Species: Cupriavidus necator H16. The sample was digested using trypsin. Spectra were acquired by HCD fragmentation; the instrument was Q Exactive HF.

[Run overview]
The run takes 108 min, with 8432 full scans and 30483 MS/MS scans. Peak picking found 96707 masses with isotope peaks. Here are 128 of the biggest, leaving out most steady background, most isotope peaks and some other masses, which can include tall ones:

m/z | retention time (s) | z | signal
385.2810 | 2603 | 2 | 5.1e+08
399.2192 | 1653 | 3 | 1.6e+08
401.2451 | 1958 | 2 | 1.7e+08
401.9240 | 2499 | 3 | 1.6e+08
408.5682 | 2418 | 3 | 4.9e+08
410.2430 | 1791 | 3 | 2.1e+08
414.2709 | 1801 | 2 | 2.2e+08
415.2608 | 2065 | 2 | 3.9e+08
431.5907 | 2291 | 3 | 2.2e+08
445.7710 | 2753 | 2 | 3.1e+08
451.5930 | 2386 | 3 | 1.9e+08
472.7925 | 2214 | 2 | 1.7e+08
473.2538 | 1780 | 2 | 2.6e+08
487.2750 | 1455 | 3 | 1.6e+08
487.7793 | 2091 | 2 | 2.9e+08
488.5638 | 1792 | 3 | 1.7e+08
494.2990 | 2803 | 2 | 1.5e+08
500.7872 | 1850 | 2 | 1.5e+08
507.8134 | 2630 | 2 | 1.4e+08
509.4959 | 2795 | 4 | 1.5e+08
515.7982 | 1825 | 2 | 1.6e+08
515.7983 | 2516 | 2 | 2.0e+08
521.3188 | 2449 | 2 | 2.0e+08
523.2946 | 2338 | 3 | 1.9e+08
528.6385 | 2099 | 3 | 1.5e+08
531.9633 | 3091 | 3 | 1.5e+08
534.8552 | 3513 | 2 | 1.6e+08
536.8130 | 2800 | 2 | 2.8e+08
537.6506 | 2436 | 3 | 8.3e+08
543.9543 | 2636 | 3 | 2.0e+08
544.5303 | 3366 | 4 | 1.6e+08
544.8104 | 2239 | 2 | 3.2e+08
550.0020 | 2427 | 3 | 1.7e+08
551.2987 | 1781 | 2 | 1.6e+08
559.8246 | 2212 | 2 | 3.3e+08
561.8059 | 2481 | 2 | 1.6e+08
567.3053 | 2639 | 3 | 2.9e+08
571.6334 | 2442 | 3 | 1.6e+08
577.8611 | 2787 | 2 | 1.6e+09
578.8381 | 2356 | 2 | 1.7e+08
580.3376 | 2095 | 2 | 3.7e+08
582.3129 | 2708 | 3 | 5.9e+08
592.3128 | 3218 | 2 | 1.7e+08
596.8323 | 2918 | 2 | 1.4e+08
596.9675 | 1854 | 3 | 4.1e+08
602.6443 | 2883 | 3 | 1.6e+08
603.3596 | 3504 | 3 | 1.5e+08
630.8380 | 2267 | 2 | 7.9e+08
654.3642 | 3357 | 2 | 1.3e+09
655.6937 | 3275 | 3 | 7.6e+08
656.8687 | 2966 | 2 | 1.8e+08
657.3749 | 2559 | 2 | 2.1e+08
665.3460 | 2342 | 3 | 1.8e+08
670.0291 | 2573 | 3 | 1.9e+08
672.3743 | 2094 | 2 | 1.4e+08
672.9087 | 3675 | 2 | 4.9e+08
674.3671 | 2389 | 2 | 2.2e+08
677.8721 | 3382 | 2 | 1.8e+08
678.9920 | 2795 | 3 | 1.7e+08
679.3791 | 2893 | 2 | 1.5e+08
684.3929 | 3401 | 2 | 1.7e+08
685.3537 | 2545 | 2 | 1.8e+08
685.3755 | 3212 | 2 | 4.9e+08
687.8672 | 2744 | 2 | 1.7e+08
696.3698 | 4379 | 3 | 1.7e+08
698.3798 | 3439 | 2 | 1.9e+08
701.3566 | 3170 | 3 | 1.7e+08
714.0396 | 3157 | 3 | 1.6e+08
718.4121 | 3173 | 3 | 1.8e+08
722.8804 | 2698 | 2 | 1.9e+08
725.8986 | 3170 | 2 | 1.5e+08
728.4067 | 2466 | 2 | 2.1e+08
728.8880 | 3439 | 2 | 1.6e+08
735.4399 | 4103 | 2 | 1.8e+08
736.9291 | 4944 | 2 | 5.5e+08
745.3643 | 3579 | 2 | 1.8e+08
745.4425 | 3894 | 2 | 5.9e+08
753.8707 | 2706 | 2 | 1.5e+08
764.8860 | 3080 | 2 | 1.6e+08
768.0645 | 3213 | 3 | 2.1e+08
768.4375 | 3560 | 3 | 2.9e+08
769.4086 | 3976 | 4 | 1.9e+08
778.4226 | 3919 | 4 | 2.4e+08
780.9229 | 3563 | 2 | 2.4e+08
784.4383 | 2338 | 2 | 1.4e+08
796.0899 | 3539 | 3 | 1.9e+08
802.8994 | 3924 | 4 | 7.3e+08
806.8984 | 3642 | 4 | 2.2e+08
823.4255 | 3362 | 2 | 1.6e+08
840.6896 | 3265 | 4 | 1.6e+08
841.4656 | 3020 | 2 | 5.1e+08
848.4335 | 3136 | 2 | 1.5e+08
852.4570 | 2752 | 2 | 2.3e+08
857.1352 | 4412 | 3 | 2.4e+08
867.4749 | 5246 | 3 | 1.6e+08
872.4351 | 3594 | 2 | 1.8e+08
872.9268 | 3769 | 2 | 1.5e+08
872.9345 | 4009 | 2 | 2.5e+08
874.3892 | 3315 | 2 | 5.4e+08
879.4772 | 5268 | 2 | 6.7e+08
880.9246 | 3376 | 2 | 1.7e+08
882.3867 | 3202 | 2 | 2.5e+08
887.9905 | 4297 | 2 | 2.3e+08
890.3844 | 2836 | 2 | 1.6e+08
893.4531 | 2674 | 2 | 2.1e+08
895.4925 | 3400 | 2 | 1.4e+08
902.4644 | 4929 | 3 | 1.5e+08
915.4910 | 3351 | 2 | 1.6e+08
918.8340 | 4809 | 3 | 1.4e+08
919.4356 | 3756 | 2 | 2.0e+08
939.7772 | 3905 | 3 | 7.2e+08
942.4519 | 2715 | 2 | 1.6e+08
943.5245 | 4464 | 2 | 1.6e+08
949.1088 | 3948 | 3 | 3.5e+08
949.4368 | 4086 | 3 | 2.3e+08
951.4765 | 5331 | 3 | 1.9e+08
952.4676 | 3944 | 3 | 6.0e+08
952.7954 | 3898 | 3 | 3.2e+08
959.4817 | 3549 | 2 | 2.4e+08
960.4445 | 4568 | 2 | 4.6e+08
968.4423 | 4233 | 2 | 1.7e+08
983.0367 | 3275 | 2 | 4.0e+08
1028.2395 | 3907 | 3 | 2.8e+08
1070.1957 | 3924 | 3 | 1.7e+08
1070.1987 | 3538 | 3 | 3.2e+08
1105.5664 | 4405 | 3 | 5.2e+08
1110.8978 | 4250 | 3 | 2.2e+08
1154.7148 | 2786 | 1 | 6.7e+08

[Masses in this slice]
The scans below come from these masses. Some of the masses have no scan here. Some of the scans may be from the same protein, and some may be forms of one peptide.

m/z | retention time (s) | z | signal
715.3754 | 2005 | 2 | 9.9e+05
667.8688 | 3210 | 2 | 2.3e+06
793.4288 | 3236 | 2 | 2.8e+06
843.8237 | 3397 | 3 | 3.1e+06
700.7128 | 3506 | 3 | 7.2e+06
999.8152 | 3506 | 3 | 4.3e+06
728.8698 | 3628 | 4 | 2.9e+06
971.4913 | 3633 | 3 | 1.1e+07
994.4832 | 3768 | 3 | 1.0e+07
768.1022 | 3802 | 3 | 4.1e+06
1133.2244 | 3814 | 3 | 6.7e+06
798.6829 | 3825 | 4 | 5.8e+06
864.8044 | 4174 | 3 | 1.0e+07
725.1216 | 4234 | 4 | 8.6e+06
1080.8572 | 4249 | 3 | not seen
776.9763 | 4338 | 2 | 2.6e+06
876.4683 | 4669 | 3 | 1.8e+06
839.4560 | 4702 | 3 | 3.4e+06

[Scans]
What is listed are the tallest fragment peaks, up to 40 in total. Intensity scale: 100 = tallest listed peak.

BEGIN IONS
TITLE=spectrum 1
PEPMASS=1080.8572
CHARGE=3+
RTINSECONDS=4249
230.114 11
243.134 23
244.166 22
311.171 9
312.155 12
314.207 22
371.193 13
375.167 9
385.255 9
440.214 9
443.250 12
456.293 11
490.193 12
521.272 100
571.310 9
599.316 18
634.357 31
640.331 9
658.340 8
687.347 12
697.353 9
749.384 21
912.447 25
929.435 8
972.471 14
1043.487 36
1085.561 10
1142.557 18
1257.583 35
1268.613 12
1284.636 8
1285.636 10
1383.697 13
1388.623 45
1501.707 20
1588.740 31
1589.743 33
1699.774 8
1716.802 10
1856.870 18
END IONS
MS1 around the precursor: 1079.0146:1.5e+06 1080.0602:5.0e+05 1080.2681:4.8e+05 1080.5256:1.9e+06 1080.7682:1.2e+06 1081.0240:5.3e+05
Marked peaks: 244.166 -> y2, 1268.613 -> y10, 1856.870 -> y15, 230.114 -> b3, 687.347 -> b7, 1383.697 -> b15
Call: SAAFPNVPTAAEAGVPNYDVSTWYAMWVPK via the M+1 peak - 60% / another sequence or form - 40%

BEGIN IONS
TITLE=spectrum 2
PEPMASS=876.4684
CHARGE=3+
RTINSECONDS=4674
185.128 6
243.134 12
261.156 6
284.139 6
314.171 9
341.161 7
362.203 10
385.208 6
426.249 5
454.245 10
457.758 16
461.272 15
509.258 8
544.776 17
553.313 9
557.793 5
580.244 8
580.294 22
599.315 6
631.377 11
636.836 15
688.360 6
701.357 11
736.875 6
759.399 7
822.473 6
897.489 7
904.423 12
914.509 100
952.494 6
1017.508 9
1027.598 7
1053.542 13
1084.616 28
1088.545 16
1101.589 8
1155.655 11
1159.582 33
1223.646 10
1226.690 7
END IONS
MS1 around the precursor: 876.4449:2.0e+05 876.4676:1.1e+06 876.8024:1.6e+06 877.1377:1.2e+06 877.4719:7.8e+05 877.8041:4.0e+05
Marked peaks: 362.203 -> y3, 461.272 -> y4, 631.377 -> y6, 914.509 -> y8, 457.758 -> y8++, 1027.598 -> y9, 1084.616 -> y10, 1155.655 -> y11, 1226.690 -> y12, 261.156 -> b2, 580.244 -> b5, 904.423 -> b8, 1017.508 -> b9, 1088.545 -> b10, 1159.582 -> b11, 897.489 -> y8-NH3, 185.128 -> int(LA), 243.134 -> int(LE), 284.139 -> int(PW), 314.171 -> int(ALE), 341.161 -> int(PWG), 385.208 -> int(AALE), 454.245 -> int(GIPW), 553.313 -> int(PWGIV)
Call: LFDGM(+15.99)PQVLAALEAAGIPWGIVTNK - 99%

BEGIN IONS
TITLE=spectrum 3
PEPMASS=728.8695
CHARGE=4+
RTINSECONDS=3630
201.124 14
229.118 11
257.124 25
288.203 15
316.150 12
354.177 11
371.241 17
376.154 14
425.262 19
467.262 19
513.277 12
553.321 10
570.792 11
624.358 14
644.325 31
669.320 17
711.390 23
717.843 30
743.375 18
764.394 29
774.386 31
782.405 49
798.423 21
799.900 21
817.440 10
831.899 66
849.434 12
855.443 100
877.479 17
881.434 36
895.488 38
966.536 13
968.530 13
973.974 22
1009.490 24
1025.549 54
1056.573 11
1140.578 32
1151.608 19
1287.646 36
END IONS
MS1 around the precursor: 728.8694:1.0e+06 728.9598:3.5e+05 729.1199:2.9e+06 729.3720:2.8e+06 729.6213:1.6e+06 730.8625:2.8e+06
Marked peaks: 288.203 -> y2, 425.262 -> y3, 553.321 -> y4, 624.358 -> y5, 711.390 -> y6, 798.423 -> y7, 855.443 -> y8, 968.530 -> y9, 1025.549 -> y10, 513.277 -> y10++, 1140.578 -> y11, 570.792 -> y11++, 1287.646 -> y12, 644.325 -> y12++, 717.843 -> y13++, 774.386 -> y14++, 831.899 -> y15++, 881.434 -> y16++, 973.974 -> y18++, 1009.490 -> y19++, 354.177 -> b5, 467.262 -> b6, 669.320 -> b8, 782.405 -> b9, 895.488 -> b10, 1151.608 -> b13, 799.900 -> y15-CH4SO++, 849.434 -> y16-CH4SO++, 764.394 -> b9-H2O, 877.479 -> b10-H2O, 201.124 -> int(LS), 229.118 -> int(DL), 257.124 -> int(AGQ), 316.150 -> int(LSD), 376.154 -> int(DLM(+15.99))
Call: GAGPALSDLIAGQVDLM(+15.99)FDGLGSSAQHIR - 99%

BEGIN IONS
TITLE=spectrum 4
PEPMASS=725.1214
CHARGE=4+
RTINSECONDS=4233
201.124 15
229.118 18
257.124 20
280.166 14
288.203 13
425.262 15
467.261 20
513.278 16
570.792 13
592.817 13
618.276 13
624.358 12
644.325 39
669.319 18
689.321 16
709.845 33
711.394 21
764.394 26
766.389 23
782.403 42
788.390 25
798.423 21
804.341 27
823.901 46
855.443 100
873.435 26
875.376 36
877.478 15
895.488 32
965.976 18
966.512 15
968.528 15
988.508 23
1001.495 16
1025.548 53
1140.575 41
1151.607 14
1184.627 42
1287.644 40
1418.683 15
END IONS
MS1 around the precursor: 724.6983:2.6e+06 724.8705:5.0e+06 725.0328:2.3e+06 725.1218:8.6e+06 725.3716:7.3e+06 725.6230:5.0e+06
Marked peaks: 288.203 -> y2, 425.262 -> y3, 624.358 -> y5, 711.394 -> y6, 798.423 -> y7, 855.443 -> y8, 968.528 -> y9, 1025.548 -> y10, 513.278 -> y10++, 1140.575 -> y11, 570.792 -> y11++, 1287.644 -> y12, 644.325 -> y12++, 1418.683 -> y13, 709.845 -> y13++, 766.389 -> y14++, 823.901 -> y15++, 873.435 -> y16++, 965.976 -> y18++, 1001.495 -> y19++, 467.261 -> b6, 669.319 -> b8, 782.403 -> b9, 895.488 -> b10, 1151.607 -> b13, 764.394 -> b9-H2O, 877.478 -> b10-H2O, 201.124 -> int(LS), 229.118 -> int(DL), 257.124 -> int(AGQ)
Call: GAGPALSDLIAGQVDLMFDGLGSSAQHIR via the M+1 peak - 99%

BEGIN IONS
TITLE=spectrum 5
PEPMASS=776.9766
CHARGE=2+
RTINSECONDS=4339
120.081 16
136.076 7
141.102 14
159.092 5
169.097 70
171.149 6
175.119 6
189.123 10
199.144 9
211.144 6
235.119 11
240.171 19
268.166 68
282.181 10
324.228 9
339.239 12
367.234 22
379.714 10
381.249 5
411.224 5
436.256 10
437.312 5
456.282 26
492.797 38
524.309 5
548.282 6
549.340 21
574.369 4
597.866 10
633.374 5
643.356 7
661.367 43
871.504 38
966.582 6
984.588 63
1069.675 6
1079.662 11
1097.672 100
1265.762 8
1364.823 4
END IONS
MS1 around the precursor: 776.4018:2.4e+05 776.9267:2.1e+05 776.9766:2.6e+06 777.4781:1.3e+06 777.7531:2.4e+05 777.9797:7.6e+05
Marked peaks: 189.123 -> y2, 456.282 -> y5, 235.119 -> b2, 548.282 -> b5, 661.367 -> b6, 379.714 -> b7++, 871.504 -> b8, 436.256 -> b8++, 984.588 -> b9, 492.797 -> b9++, 1097.672 -> b10, 549.340 -> b10++, 597.866 -> b11++, 1265.762 -> b12, 1364.823 -> b13, 643.356 -> b6-H2O, 966.582 -> b9-H2O, 1079.662 -> b10-H2O, 633.374 -> a6, 1069.675 -> a10, 141.102 -> int(PA-CO), 169.097 -> int(PA), 171.149 -> int(VV-CO), 199.144 -> int(VV), 211.144 -> int(IP), 268.166 -> int(PAV), 282.181 -> int(LPA), 324.228 -> int(LIP), 367.234 -> int(PAVV), 381.249 -> int(LPAV), 411.224 -> int(PAEL), 437.312 -> int(LIPL), 524.309 -> int(PAELI)
Call: HPAELIPLLLPAVVA - 99%

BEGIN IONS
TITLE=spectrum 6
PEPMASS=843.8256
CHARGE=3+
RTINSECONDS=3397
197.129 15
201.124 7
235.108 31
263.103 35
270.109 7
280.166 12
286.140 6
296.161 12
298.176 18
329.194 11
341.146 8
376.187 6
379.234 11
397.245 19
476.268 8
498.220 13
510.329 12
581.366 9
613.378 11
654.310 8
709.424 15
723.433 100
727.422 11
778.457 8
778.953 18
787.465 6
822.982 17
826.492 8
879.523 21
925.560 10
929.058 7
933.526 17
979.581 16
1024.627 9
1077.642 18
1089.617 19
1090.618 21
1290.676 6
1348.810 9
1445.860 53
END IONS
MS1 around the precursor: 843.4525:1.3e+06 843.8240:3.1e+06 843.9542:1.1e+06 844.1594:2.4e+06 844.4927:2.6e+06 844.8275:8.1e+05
Marked peaks: 613.378 -> y5, 727.422 -> y6, 826.492 -> y7, 925.560 -> y8, 1024.627 -> y9, 1348.810 -> y12, 1445.860 -> y13, 723.433 -> y13++, 787.465 -> y14++, 822.982 -> y15++, 879.523 -> y16++, 929.058 -> y17++, 979.581 -> y18++, 1077.642 -> y20++, 263.103 -> b2, 376.187 -> b3, 778.953 -> y14-NH3++, 235.108 -> a2, 197.129 -> int(PV), 201.124 -> int(VT), 280.166 -> int(PVT-H2O), 298.176 -> int(PVT), 397.245 -> int(PVTV), 510.329 -> int(PVTVI), 581.366 -> int(PVTVIA)
Call: DFIPVTVIAQPPQVVVVNPNRVK - 99%

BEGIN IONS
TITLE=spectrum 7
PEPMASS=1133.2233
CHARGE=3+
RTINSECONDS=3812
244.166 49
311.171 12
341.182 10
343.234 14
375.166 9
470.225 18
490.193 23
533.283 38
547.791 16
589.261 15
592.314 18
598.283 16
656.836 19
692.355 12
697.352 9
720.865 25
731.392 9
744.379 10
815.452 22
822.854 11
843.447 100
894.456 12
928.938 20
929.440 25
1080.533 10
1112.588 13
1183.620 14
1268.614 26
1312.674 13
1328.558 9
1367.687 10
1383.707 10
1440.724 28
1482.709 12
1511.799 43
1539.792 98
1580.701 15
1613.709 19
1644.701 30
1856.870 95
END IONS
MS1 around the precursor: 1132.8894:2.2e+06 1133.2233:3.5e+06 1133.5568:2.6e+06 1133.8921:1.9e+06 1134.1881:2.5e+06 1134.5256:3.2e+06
Marked peaks: 244.166 -> y2, 343.234 -> y3, 731.392 -> y6, 894.456 -> y7, 1080.533 -> y8, 1268.614 -> y10, 1367.687 -> y11, 1482.709 -> y12, 1856.870 -> y15, 928.938 -> y15++, 533.283 -> b5, 744.379 -> b7, 843.447 -> b8, 1112.588 -> b11, 1183.620 -> b12, 592.314 -> b12++, 1312.674 -> b13, 656.836 -> b13++, 1383.707 -> b14, 692.355 -> b14++, 1440.724 -> b15, 720.865 -> b15++, 1539.792 -> b16, 547.791 -> b11-H2O++, 815.452 -> a8, 1511.799 -> a16, 311.171 -> int(PNV), 341.182 -> int(PTAA), 375.166 -> int(PNY), 470.225 -> int(PTAAE), 490.193 -> int(PNYD), 589.261 -> int(PNYDV), 929.440 -> y15++ iso1
Call: RSAAFPNVPTAAEAGVPNYDVSTWYAMWVPK via the M+2 peak - 99%

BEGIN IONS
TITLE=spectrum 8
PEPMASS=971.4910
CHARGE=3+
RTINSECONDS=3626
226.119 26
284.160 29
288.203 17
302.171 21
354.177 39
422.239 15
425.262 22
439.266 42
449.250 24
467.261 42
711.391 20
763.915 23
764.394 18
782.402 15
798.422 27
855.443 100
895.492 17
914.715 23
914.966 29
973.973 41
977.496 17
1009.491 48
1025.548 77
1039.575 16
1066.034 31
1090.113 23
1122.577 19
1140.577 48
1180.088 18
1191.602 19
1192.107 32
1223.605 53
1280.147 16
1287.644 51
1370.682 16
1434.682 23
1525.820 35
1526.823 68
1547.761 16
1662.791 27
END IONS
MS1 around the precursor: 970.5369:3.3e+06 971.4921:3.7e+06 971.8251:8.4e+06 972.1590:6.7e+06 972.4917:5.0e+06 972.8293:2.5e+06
Same neutral mass as scan 3, at another charge and at about the same time. Recurring here: scan 3's y6, y7, y8, y10, y11, y12, y18++ and y19++.
Marked peaks: 288.203 -> y2, 425.262 -> y3, 711.391 -> y6, 798.422 -> y7, 855.443 -> y8, 1025.548 -> y10, 1140.577 -> y11, 1287.644 -> y12, 1434.682 -> y13, 1547.761 -> y14, 1662.791 -> y15, 973.973 -> y18++, 1009.491 -> y19++, 1066.034 -> y20++, 1122.577 -> y21++, 1180.088 -> y22++, 1223.605 -> y23++, 1280.147 -> y24++, 354.177 -> b5, 467.261 -> b6, 782.402 -> b9, 895.492 -> b10, 1370.682 -> y13-CH4SO, 977.496 -> y19-CH4SO++, 1191.602 -> y23-CH4SO++, 449.250 -> b6-H2O, 764.394 -> b9-H2O, 439.266 -> a6, 226.119 -> int(AGP), 1192.107 -> y23-CH4SO++ iso1
Call: GAGPALSDLIAGQVDLM(+15.99)FDGLGSSAQHIR - 99%

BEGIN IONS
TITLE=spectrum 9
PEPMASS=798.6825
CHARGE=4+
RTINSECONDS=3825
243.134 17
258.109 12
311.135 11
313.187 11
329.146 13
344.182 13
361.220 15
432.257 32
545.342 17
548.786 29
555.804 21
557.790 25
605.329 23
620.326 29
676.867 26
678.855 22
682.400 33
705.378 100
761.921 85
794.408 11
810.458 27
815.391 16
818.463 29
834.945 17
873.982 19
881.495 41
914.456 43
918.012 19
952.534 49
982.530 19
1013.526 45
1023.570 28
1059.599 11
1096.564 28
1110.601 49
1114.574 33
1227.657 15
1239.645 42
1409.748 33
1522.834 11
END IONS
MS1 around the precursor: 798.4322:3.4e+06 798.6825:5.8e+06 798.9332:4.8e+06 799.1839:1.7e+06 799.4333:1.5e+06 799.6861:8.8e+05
Marked peaks: 361.220 -> y3, 432.257 -> y4, 545.342 -> y5, 682.400 -> y6, 810.458 -> y7, 881.495 -> y8, 952.534 -> y9, 1023.570 -> y10, 1110.601 -> y11, 555.804 -> y11++, 1239.645 -> y12, 620.326 -> y12++, 676.867 -> y13++, 1409.748 -> y14, 705.378 -> y14++, 1522.834 -> y15, 761.921 -> y15++, 818.463 -> y16++, 918.012 -> y18++, 982.530 -> y19++, 258.109 -> b3, 815.391 -> b8, 914.456 -> b9, 1013.526 -> b10, 1114.574 -> b11, 557.790 -> b11++, 1227.657 -> b12, 678.855 -> b13++, 834.945 -> b16++, 873.982 -> y17-NH3++, 1096.564 -> b11-H2O, 548.786 -> b11-H2O++, 605.329 -> b12-H2O++, 243.134 -> int(LE), 311.135 -> int(EAQ-H2O), 313.187 -> int(AQL), 329.146 -> int(EAQ), 344.182 -> int(TLE)
Call: GAEVNKTDVVTLEAQLLGIESAAAQHIASVR via the M+1 peak - 99%

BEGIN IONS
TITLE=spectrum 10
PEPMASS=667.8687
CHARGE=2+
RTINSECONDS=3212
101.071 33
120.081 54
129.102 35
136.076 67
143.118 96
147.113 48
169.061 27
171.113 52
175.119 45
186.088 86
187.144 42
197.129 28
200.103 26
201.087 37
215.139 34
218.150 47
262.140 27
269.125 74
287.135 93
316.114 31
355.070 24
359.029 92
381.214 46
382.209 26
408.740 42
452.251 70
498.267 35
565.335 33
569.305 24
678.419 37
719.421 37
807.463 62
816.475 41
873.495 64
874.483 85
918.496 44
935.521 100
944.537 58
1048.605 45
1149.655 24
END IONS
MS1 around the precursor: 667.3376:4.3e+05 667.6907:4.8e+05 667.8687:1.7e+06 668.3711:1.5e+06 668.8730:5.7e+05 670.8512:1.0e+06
Marked peaks: 147.113 -> y1, 218.150 -> y2, 381.214 -> y3, 452.251 -> y4, 565.335 -> y5, 678.419 -> y6, 807.463 -> y7, 935.521 -> y8, 1048.605 -> y9, 1149.655 -> y10, 186.088 -> b2, 287.135 -> b3, 129.102 -> y1-H2O, 918.496 -> y8-NH3, 169.061 -> b2-NH3, 269.125 -> b3-H2O, 382.209 -> b4-H2O, 187.144 -> int(TL-CO), 197.129 -> int(TL-H2O), 215.139 -> int(TL), 101.071 -> immonium Q, 136.076 -> immonium Y
Call: ANTLQELIAYAK - 99%

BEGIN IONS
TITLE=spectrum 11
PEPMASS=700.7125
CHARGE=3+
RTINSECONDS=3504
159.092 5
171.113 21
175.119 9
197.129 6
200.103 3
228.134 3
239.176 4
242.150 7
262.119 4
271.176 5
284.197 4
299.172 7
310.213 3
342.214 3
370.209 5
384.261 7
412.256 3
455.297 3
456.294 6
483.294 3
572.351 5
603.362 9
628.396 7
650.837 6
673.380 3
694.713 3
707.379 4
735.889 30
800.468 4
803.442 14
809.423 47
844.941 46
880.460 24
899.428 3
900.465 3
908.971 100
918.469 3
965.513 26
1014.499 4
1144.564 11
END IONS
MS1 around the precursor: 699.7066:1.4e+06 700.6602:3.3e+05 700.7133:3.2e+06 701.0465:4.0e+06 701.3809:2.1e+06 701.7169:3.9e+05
Marked peaks: 175.119 -> y1, 456.294 -> y4, 603.362 -> y5, 803.442 -> y7, 918.469 -> y8, 1144.564 -> y10, 650.837 -> y11++, 707.379 -> y12++, 735.889 -> y13++, 809.423 -> y14++, 844.941 -> y15++, 880.460 -> y16++, 908.971 -> y17++, 965.513 -> y18++, 171.113 -> b2, 284.197 -> b3, 412.256 -> b5, 483.294 -> b6, 800.468 -> b9, 271.176 -> y2-NH3, 342.214 -> y3-NH3, 900.465 -> y8-H2O, 384.261 -> a5, 455.297 -> a6, 694.713 -> precursor-H2O+++, 200.103 -> int(GAA), 242.150 -> int(LGA)
Call: GLLGAAFGLRPEDAEFPALR - 99%

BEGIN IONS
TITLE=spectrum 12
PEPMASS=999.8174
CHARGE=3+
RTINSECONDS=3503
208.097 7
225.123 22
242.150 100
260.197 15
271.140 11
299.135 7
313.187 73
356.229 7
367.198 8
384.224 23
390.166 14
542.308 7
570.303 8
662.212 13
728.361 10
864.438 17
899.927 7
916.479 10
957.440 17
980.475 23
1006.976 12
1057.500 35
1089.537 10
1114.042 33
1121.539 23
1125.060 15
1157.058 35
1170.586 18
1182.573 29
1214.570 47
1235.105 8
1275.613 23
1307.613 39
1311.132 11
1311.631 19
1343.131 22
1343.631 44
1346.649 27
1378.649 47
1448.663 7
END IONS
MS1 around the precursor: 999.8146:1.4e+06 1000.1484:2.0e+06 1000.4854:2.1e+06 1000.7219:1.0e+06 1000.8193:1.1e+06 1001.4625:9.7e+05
Marked peaks: 260.197 -> y2, 980.475 -> y8, 1182.573 -> y10, 864.438 -> y14++, 1121.539 -> y19++, 1157.058 -> y20++, 1214.570 -> y21++, 1307.613 -> y22++, 1343.131 -> y23++, 1378.649 -> y24++, 242.150 -> b2, 313.187 -> b3, 384.224 -> b4, 570.303 -> b5, 916.479 -> y8-CH4SO, 1311.631 -> y11-H2O, 1089.537 -> y19-CH4SO++, 1125.060 -> y20-CH4SO++, 1275.613 -> y22-CH4SO++, 1311.132 -> y23-CH4SO++, 1346.649 -> y24-CH4SO++, 225.123 -> b2-NH3, 367.198 -> b4-NH3, 899.927 -> b16-NH3++, 356.229 -> a4, 542.308 -> a5, 271.140 -> int(QAA), 1343.631 -> y23++ iso1
Call: LQAAWDAGNLDDIREFTTPEM(+15.99)FAEIK - 90%

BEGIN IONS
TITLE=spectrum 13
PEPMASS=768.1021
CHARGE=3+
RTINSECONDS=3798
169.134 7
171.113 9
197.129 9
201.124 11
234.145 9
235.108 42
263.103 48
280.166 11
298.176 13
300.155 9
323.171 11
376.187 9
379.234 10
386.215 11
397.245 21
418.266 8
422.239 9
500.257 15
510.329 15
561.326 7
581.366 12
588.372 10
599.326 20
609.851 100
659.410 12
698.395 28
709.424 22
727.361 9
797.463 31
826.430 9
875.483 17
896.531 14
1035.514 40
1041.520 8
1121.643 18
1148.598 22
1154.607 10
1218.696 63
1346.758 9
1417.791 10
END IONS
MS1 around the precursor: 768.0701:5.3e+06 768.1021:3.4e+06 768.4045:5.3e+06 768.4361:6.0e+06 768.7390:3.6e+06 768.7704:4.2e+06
Compared with scan 6, the neutral mass is about 227.17 Da lighter. Recurring here: that scan's b2 and b3. Shifted by that mass: scan 6's y5 to 386.215 (y3 here), y6 to 500.257 (y4 here), y7 to 599.326 (y5 here), y8 to 698.395 (y6 here), y9 to 797.463 (y7 here).
Marked peaks: 386.215 -> y3, 500.257 -> y4, 599.326 -> y5, 698.395 -> y6, 797.463 -> y7, 896.531 -> y8, 1121.643 -> y10, 561.326 -> y10++, 1218.696 -> y11, 609.851 -> y11++, 1346.758 -> y12, 1417.791 -> y13, 263.103 -> b2, 376.187 -> b3, 235.108 -> a2, 169.134 -> int(PV-CO), 197.129 -> int(PV), 201.124 -> int(VT), 280.166 -> int(PVT-H2O), 298.176 -> int(PVT), 323.171 -> int(QPP), 397.245 -> int(PVTV), 422.239 -> int(PPQV), 510.329 -> int(PVTVI), 581.366 -> int(PVTVIA)
Call: DFIPVTVIAQPPQVVVVNPNR - 99%
Further peaks fit a co-eluting peptide: VAELAGDAVTNIIC(+57.02)SEAGLALSK (3+), giving 171.113 -> b2, 234.145 -> y2, 300.155 -> b3, 418.266 -> y4, 588.372 -> y6, 659.410 -> y7, 727.361 -> b8, 826.430 -> b9, 875.483 -> y9, 1035.514 -> y10, 1041.520 -> b11, 1148.598 -> y11, 1154.607 -> b12

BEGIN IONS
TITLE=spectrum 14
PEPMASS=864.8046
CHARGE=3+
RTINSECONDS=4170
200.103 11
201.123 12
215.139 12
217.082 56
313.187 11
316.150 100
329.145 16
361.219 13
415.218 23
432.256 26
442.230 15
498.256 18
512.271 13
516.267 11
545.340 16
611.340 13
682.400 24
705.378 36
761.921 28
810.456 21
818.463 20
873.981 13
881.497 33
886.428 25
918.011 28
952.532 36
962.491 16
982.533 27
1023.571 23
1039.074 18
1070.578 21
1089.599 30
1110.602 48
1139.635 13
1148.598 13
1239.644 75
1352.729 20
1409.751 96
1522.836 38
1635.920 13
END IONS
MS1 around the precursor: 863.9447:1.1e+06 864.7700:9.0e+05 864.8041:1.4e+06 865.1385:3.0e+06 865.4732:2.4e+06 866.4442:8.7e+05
Marked peaks: 361.219 -> y3, 432.256 -> y4, 545.340 -> y5, 682.400 -> y6, 810.456 -> y7, 881.497 -> y8, 952.532 -> y9, 1023.571 -> y10, 1110.602 -> y11, 1239.644 -> y12, 1352.729 -> y13, 1409.751 -> y14, 705.378 -> y14++, 1522.836 -> y15, 761.921 -> y15++, 1635.920 -> y16, 818.463 -> y16++, 918.011 -> y18++, 982.533 -> y19++, 1039.074 -> y20++, 1089.599 -> y21++, 217.082 -> b2, 316.150 -> b3, 415.218 -> b4, 516.267 -> b5, 1070.578 -> b10, 873.981 -> y17-NH3++, 498.256 -> b5-H2O, 611.340 -> b6-H2O, 200.103 -> int(AQ), 201.123 -> int(VT), 215.139 -> int(TL), 313.187 -> int(AQL), 329.145 -> int(EAQ), 442.230 -> int(LEAQ)
Call: TDVVTLEAQLLGIESAAAQHIASVR - 99%

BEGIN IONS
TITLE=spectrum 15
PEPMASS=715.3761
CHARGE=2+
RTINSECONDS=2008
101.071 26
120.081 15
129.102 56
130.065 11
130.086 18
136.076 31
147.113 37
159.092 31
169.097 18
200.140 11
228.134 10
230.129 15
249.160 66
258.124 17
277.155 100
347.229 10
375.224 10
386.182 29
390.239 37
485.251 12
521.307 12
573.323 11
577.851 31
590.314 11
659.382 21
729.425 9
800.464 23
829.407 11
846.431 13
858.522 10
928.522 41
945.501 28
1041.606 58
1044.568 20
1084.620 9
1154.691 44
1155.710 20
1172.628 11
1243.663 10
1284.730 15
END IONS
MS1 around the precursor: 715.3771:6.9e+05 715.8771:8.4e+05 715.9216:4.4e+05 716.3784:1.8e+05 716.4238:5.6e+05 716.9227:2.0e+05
Marked peaks: 375.224 -> y3, 590.314 -> y6, 846.431 -> y8, 945.501 -> y9, 1044.568 -> y10, 1172.628 -> y11, 1243.663 -> y12, 258.124 -> b2, 386.182 -> b3, 485.251 -> b4, 829.407 -> y8-NH3, 230.129 -> a2, 101.071 -> immonium Q, 159.092 -> immonium W
Call: WAQVVQQSGAKID - 99%
Further peaks fit a co-eluting peptide: IYILQARPETVK (2+), giving 147.113 -> y1, 277.155 -> b2, 347.229 -> y3, 390.239 -> b3, 573.323 -> y5, 729.425 -> y6, 800.464 -> y7, 858.522 -> b7, 928.522 -> y8, 1041.606 -> y9, 1084.620 -> b9, 1154.691 -> y10, 1284.730 -> b11

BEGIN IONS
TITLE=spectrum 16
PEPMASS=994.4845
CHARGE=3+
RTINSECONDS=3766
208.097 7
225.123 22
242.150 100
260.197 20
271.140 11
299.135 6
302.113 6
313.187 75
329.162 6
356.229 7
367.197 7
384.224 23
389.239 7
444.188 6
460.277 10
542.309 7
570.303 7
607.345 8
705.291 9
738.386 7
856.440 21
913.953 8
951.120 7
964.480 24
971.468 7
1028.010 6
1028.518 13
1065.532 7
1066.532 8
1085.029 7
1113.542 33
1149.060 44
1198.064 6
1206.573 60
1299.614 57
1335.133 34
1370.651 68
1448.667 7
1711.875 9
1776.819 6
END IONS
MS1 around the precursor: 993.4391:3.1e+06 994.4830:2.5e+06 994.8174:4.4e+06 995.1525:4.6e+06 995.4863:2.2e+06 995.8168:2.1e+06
Against scan 12, the neutral mass is about 16.00 Da lighter. Shared peaks include scan 12's b2, b3, b4, b5 and y2. Shifted by that mass, divided by the ion's charge: scan 12's y8 to 964.480, y14++ to 856.440, y19++ to 1113.542, y20++ to 1149.060, y21++ to 1206.573.
Marked peaks: 260.197 -> y2, 389.239 -> y3, 460.277 -> y4, 607.345 -> y5, 738.386 -> y6, 964.480 -> y8, 1065.532 -> y9, 1711.875 -> y14, 856.440 -> y14++, 913.953 -> y15++, 971.468 -> y16++, 1028.010 -> y17++, 1085.029 -> y18++, 1113.542 -> y19++, 1149.060 -> y20++, 1206.573 -> y21++, 1299.614 -> y22++, 1335.133 -> y23++, 1370.651 -> y24++, 242.150 -> b2, 313.187 -> b3, 384.224 -> b4, 570.303 -> b5, 1198.064 -> y21-NH3++, 225.123 -> b2-NH3, 367.197 -> b4-NH3, 356.229 -> a4, 542.309 -> a5, 271.140 -> int(QAA), 302.113 -> int(WD), 329.162 -> int(AAW), 444.188 -> int(AAWD), 705.291 -> int(PEMFAE), 1028.518 -> y17++ iso1, 1066.532 -> y9 iso1
Call: LQAAWDAGNLDDIREFTTPEMFAEIK - 99%

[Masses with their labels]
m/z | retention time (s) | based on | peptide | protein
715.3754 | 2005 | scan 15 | WAQVVQQSGAKID | Probable extra-cytoplasmic solute receptor (Q0K7G5)
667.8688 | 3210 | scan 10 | ANTLQELIAYAK | Probable extra-cytoplasmic solute receptor (Q0K7G5)
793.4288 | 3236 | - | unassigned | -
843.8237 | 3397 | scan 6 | DFIPVTVIAQPPQVVVVNPNRVK | Probable extra-cytoplasmic solute receptor (Q0K7G5)
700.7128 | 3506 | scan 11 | GLLGAAFGLRPEDAEFPALR | gph
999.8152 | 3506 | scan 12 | LQAAWDAGNLDDIREFTTPEM(+15.99)FAEIK | Hypothetical membrane spanning protein (Q0KEH5)
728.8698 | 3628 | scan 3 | GAGPALSDLIAGQVDLM(+15.99)FDGLGSSAQHIR | Probable extra-cytoplasmic solute receptor (Q0K7G5)
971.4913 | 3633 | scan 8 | GAGPALSDLIAGQVDLM(+15.99)FDGLGSSAQHIR | Probable extra-cytoplasmic solute receptor (Q0K7G5)
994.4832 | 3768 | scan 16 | LQAAWDAGNLDDIREFTTPEMFAEIK | Hypothetical membrane spanning protein (Q0KEH5)
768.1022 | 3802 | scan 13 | DFIPVTVIAQPPQVVVVNPNR | Probable extra-cytoplasmic solute receptor (Q0K7G5)
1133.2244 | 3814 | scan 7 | RSAAFPNVPTAAEAGVPNYDVSTWYAMWVPK via the M+2 peak | Probable extra-cytoplasmic solute receptor (Q0K7G5)
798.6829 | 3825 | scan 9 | GAEVNKTDVVTLEAQLLGIESAAAQHIASVR via the M+1 peak | Hypothetical membrane spanning protein (Q0KEH5)
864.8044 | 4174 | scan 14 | TDVVTLEAQLLGIESAAAQHIASVR | Hypothetical membrane spanning protein (Q0KEH5)
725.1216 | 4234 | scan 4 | GAGPALSDLIAGQVDLMFDGLGSSAQHIR via the M+1 peak | Probable extra-cytoplasmic solute receptor (Q0K7G5)
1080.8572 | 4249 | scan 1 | SAAFPNVPTAAEAGVPNYDVSTWYAMWVPK via the M+1 peak (uncertain) | Probable extra-cytoplasmic solute receptor (Q0K7G5), if the peptide is right
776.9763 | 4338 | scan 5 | HPAELIPLLLPAVVA | gph
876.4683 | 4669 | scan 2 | LFDGM(+15.99)PQVLAALEAAGIPWGIVTNK | gph
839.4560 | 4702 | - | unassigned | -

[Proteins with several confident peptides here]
- Scans 2, 5 and 11: 3 peptides of Phosphoglycolate phosphatase (gph, Q0KDI8). These scans cover residues 54-73, 90-114 and 210-224 of its 224 residues.
- Scans 3, 4, 6, 7, 8, 10, 13 and 15: 6 peptides of Probable extra-cytoplasmic solute receptor (H16_A2980, Q0K7G5). These scans cover residues 127-161, 200-228, 242-272 and 325-337 of its 337 residues. Scan 1 may belong here too.
- Scans 9, 12, 14 and 16: 3 peptides of Hypothetical membrane spanning protein (H16_A0446, Q0KEH5). These scans cover residues 226-251 and 258-288 of its 329 residues.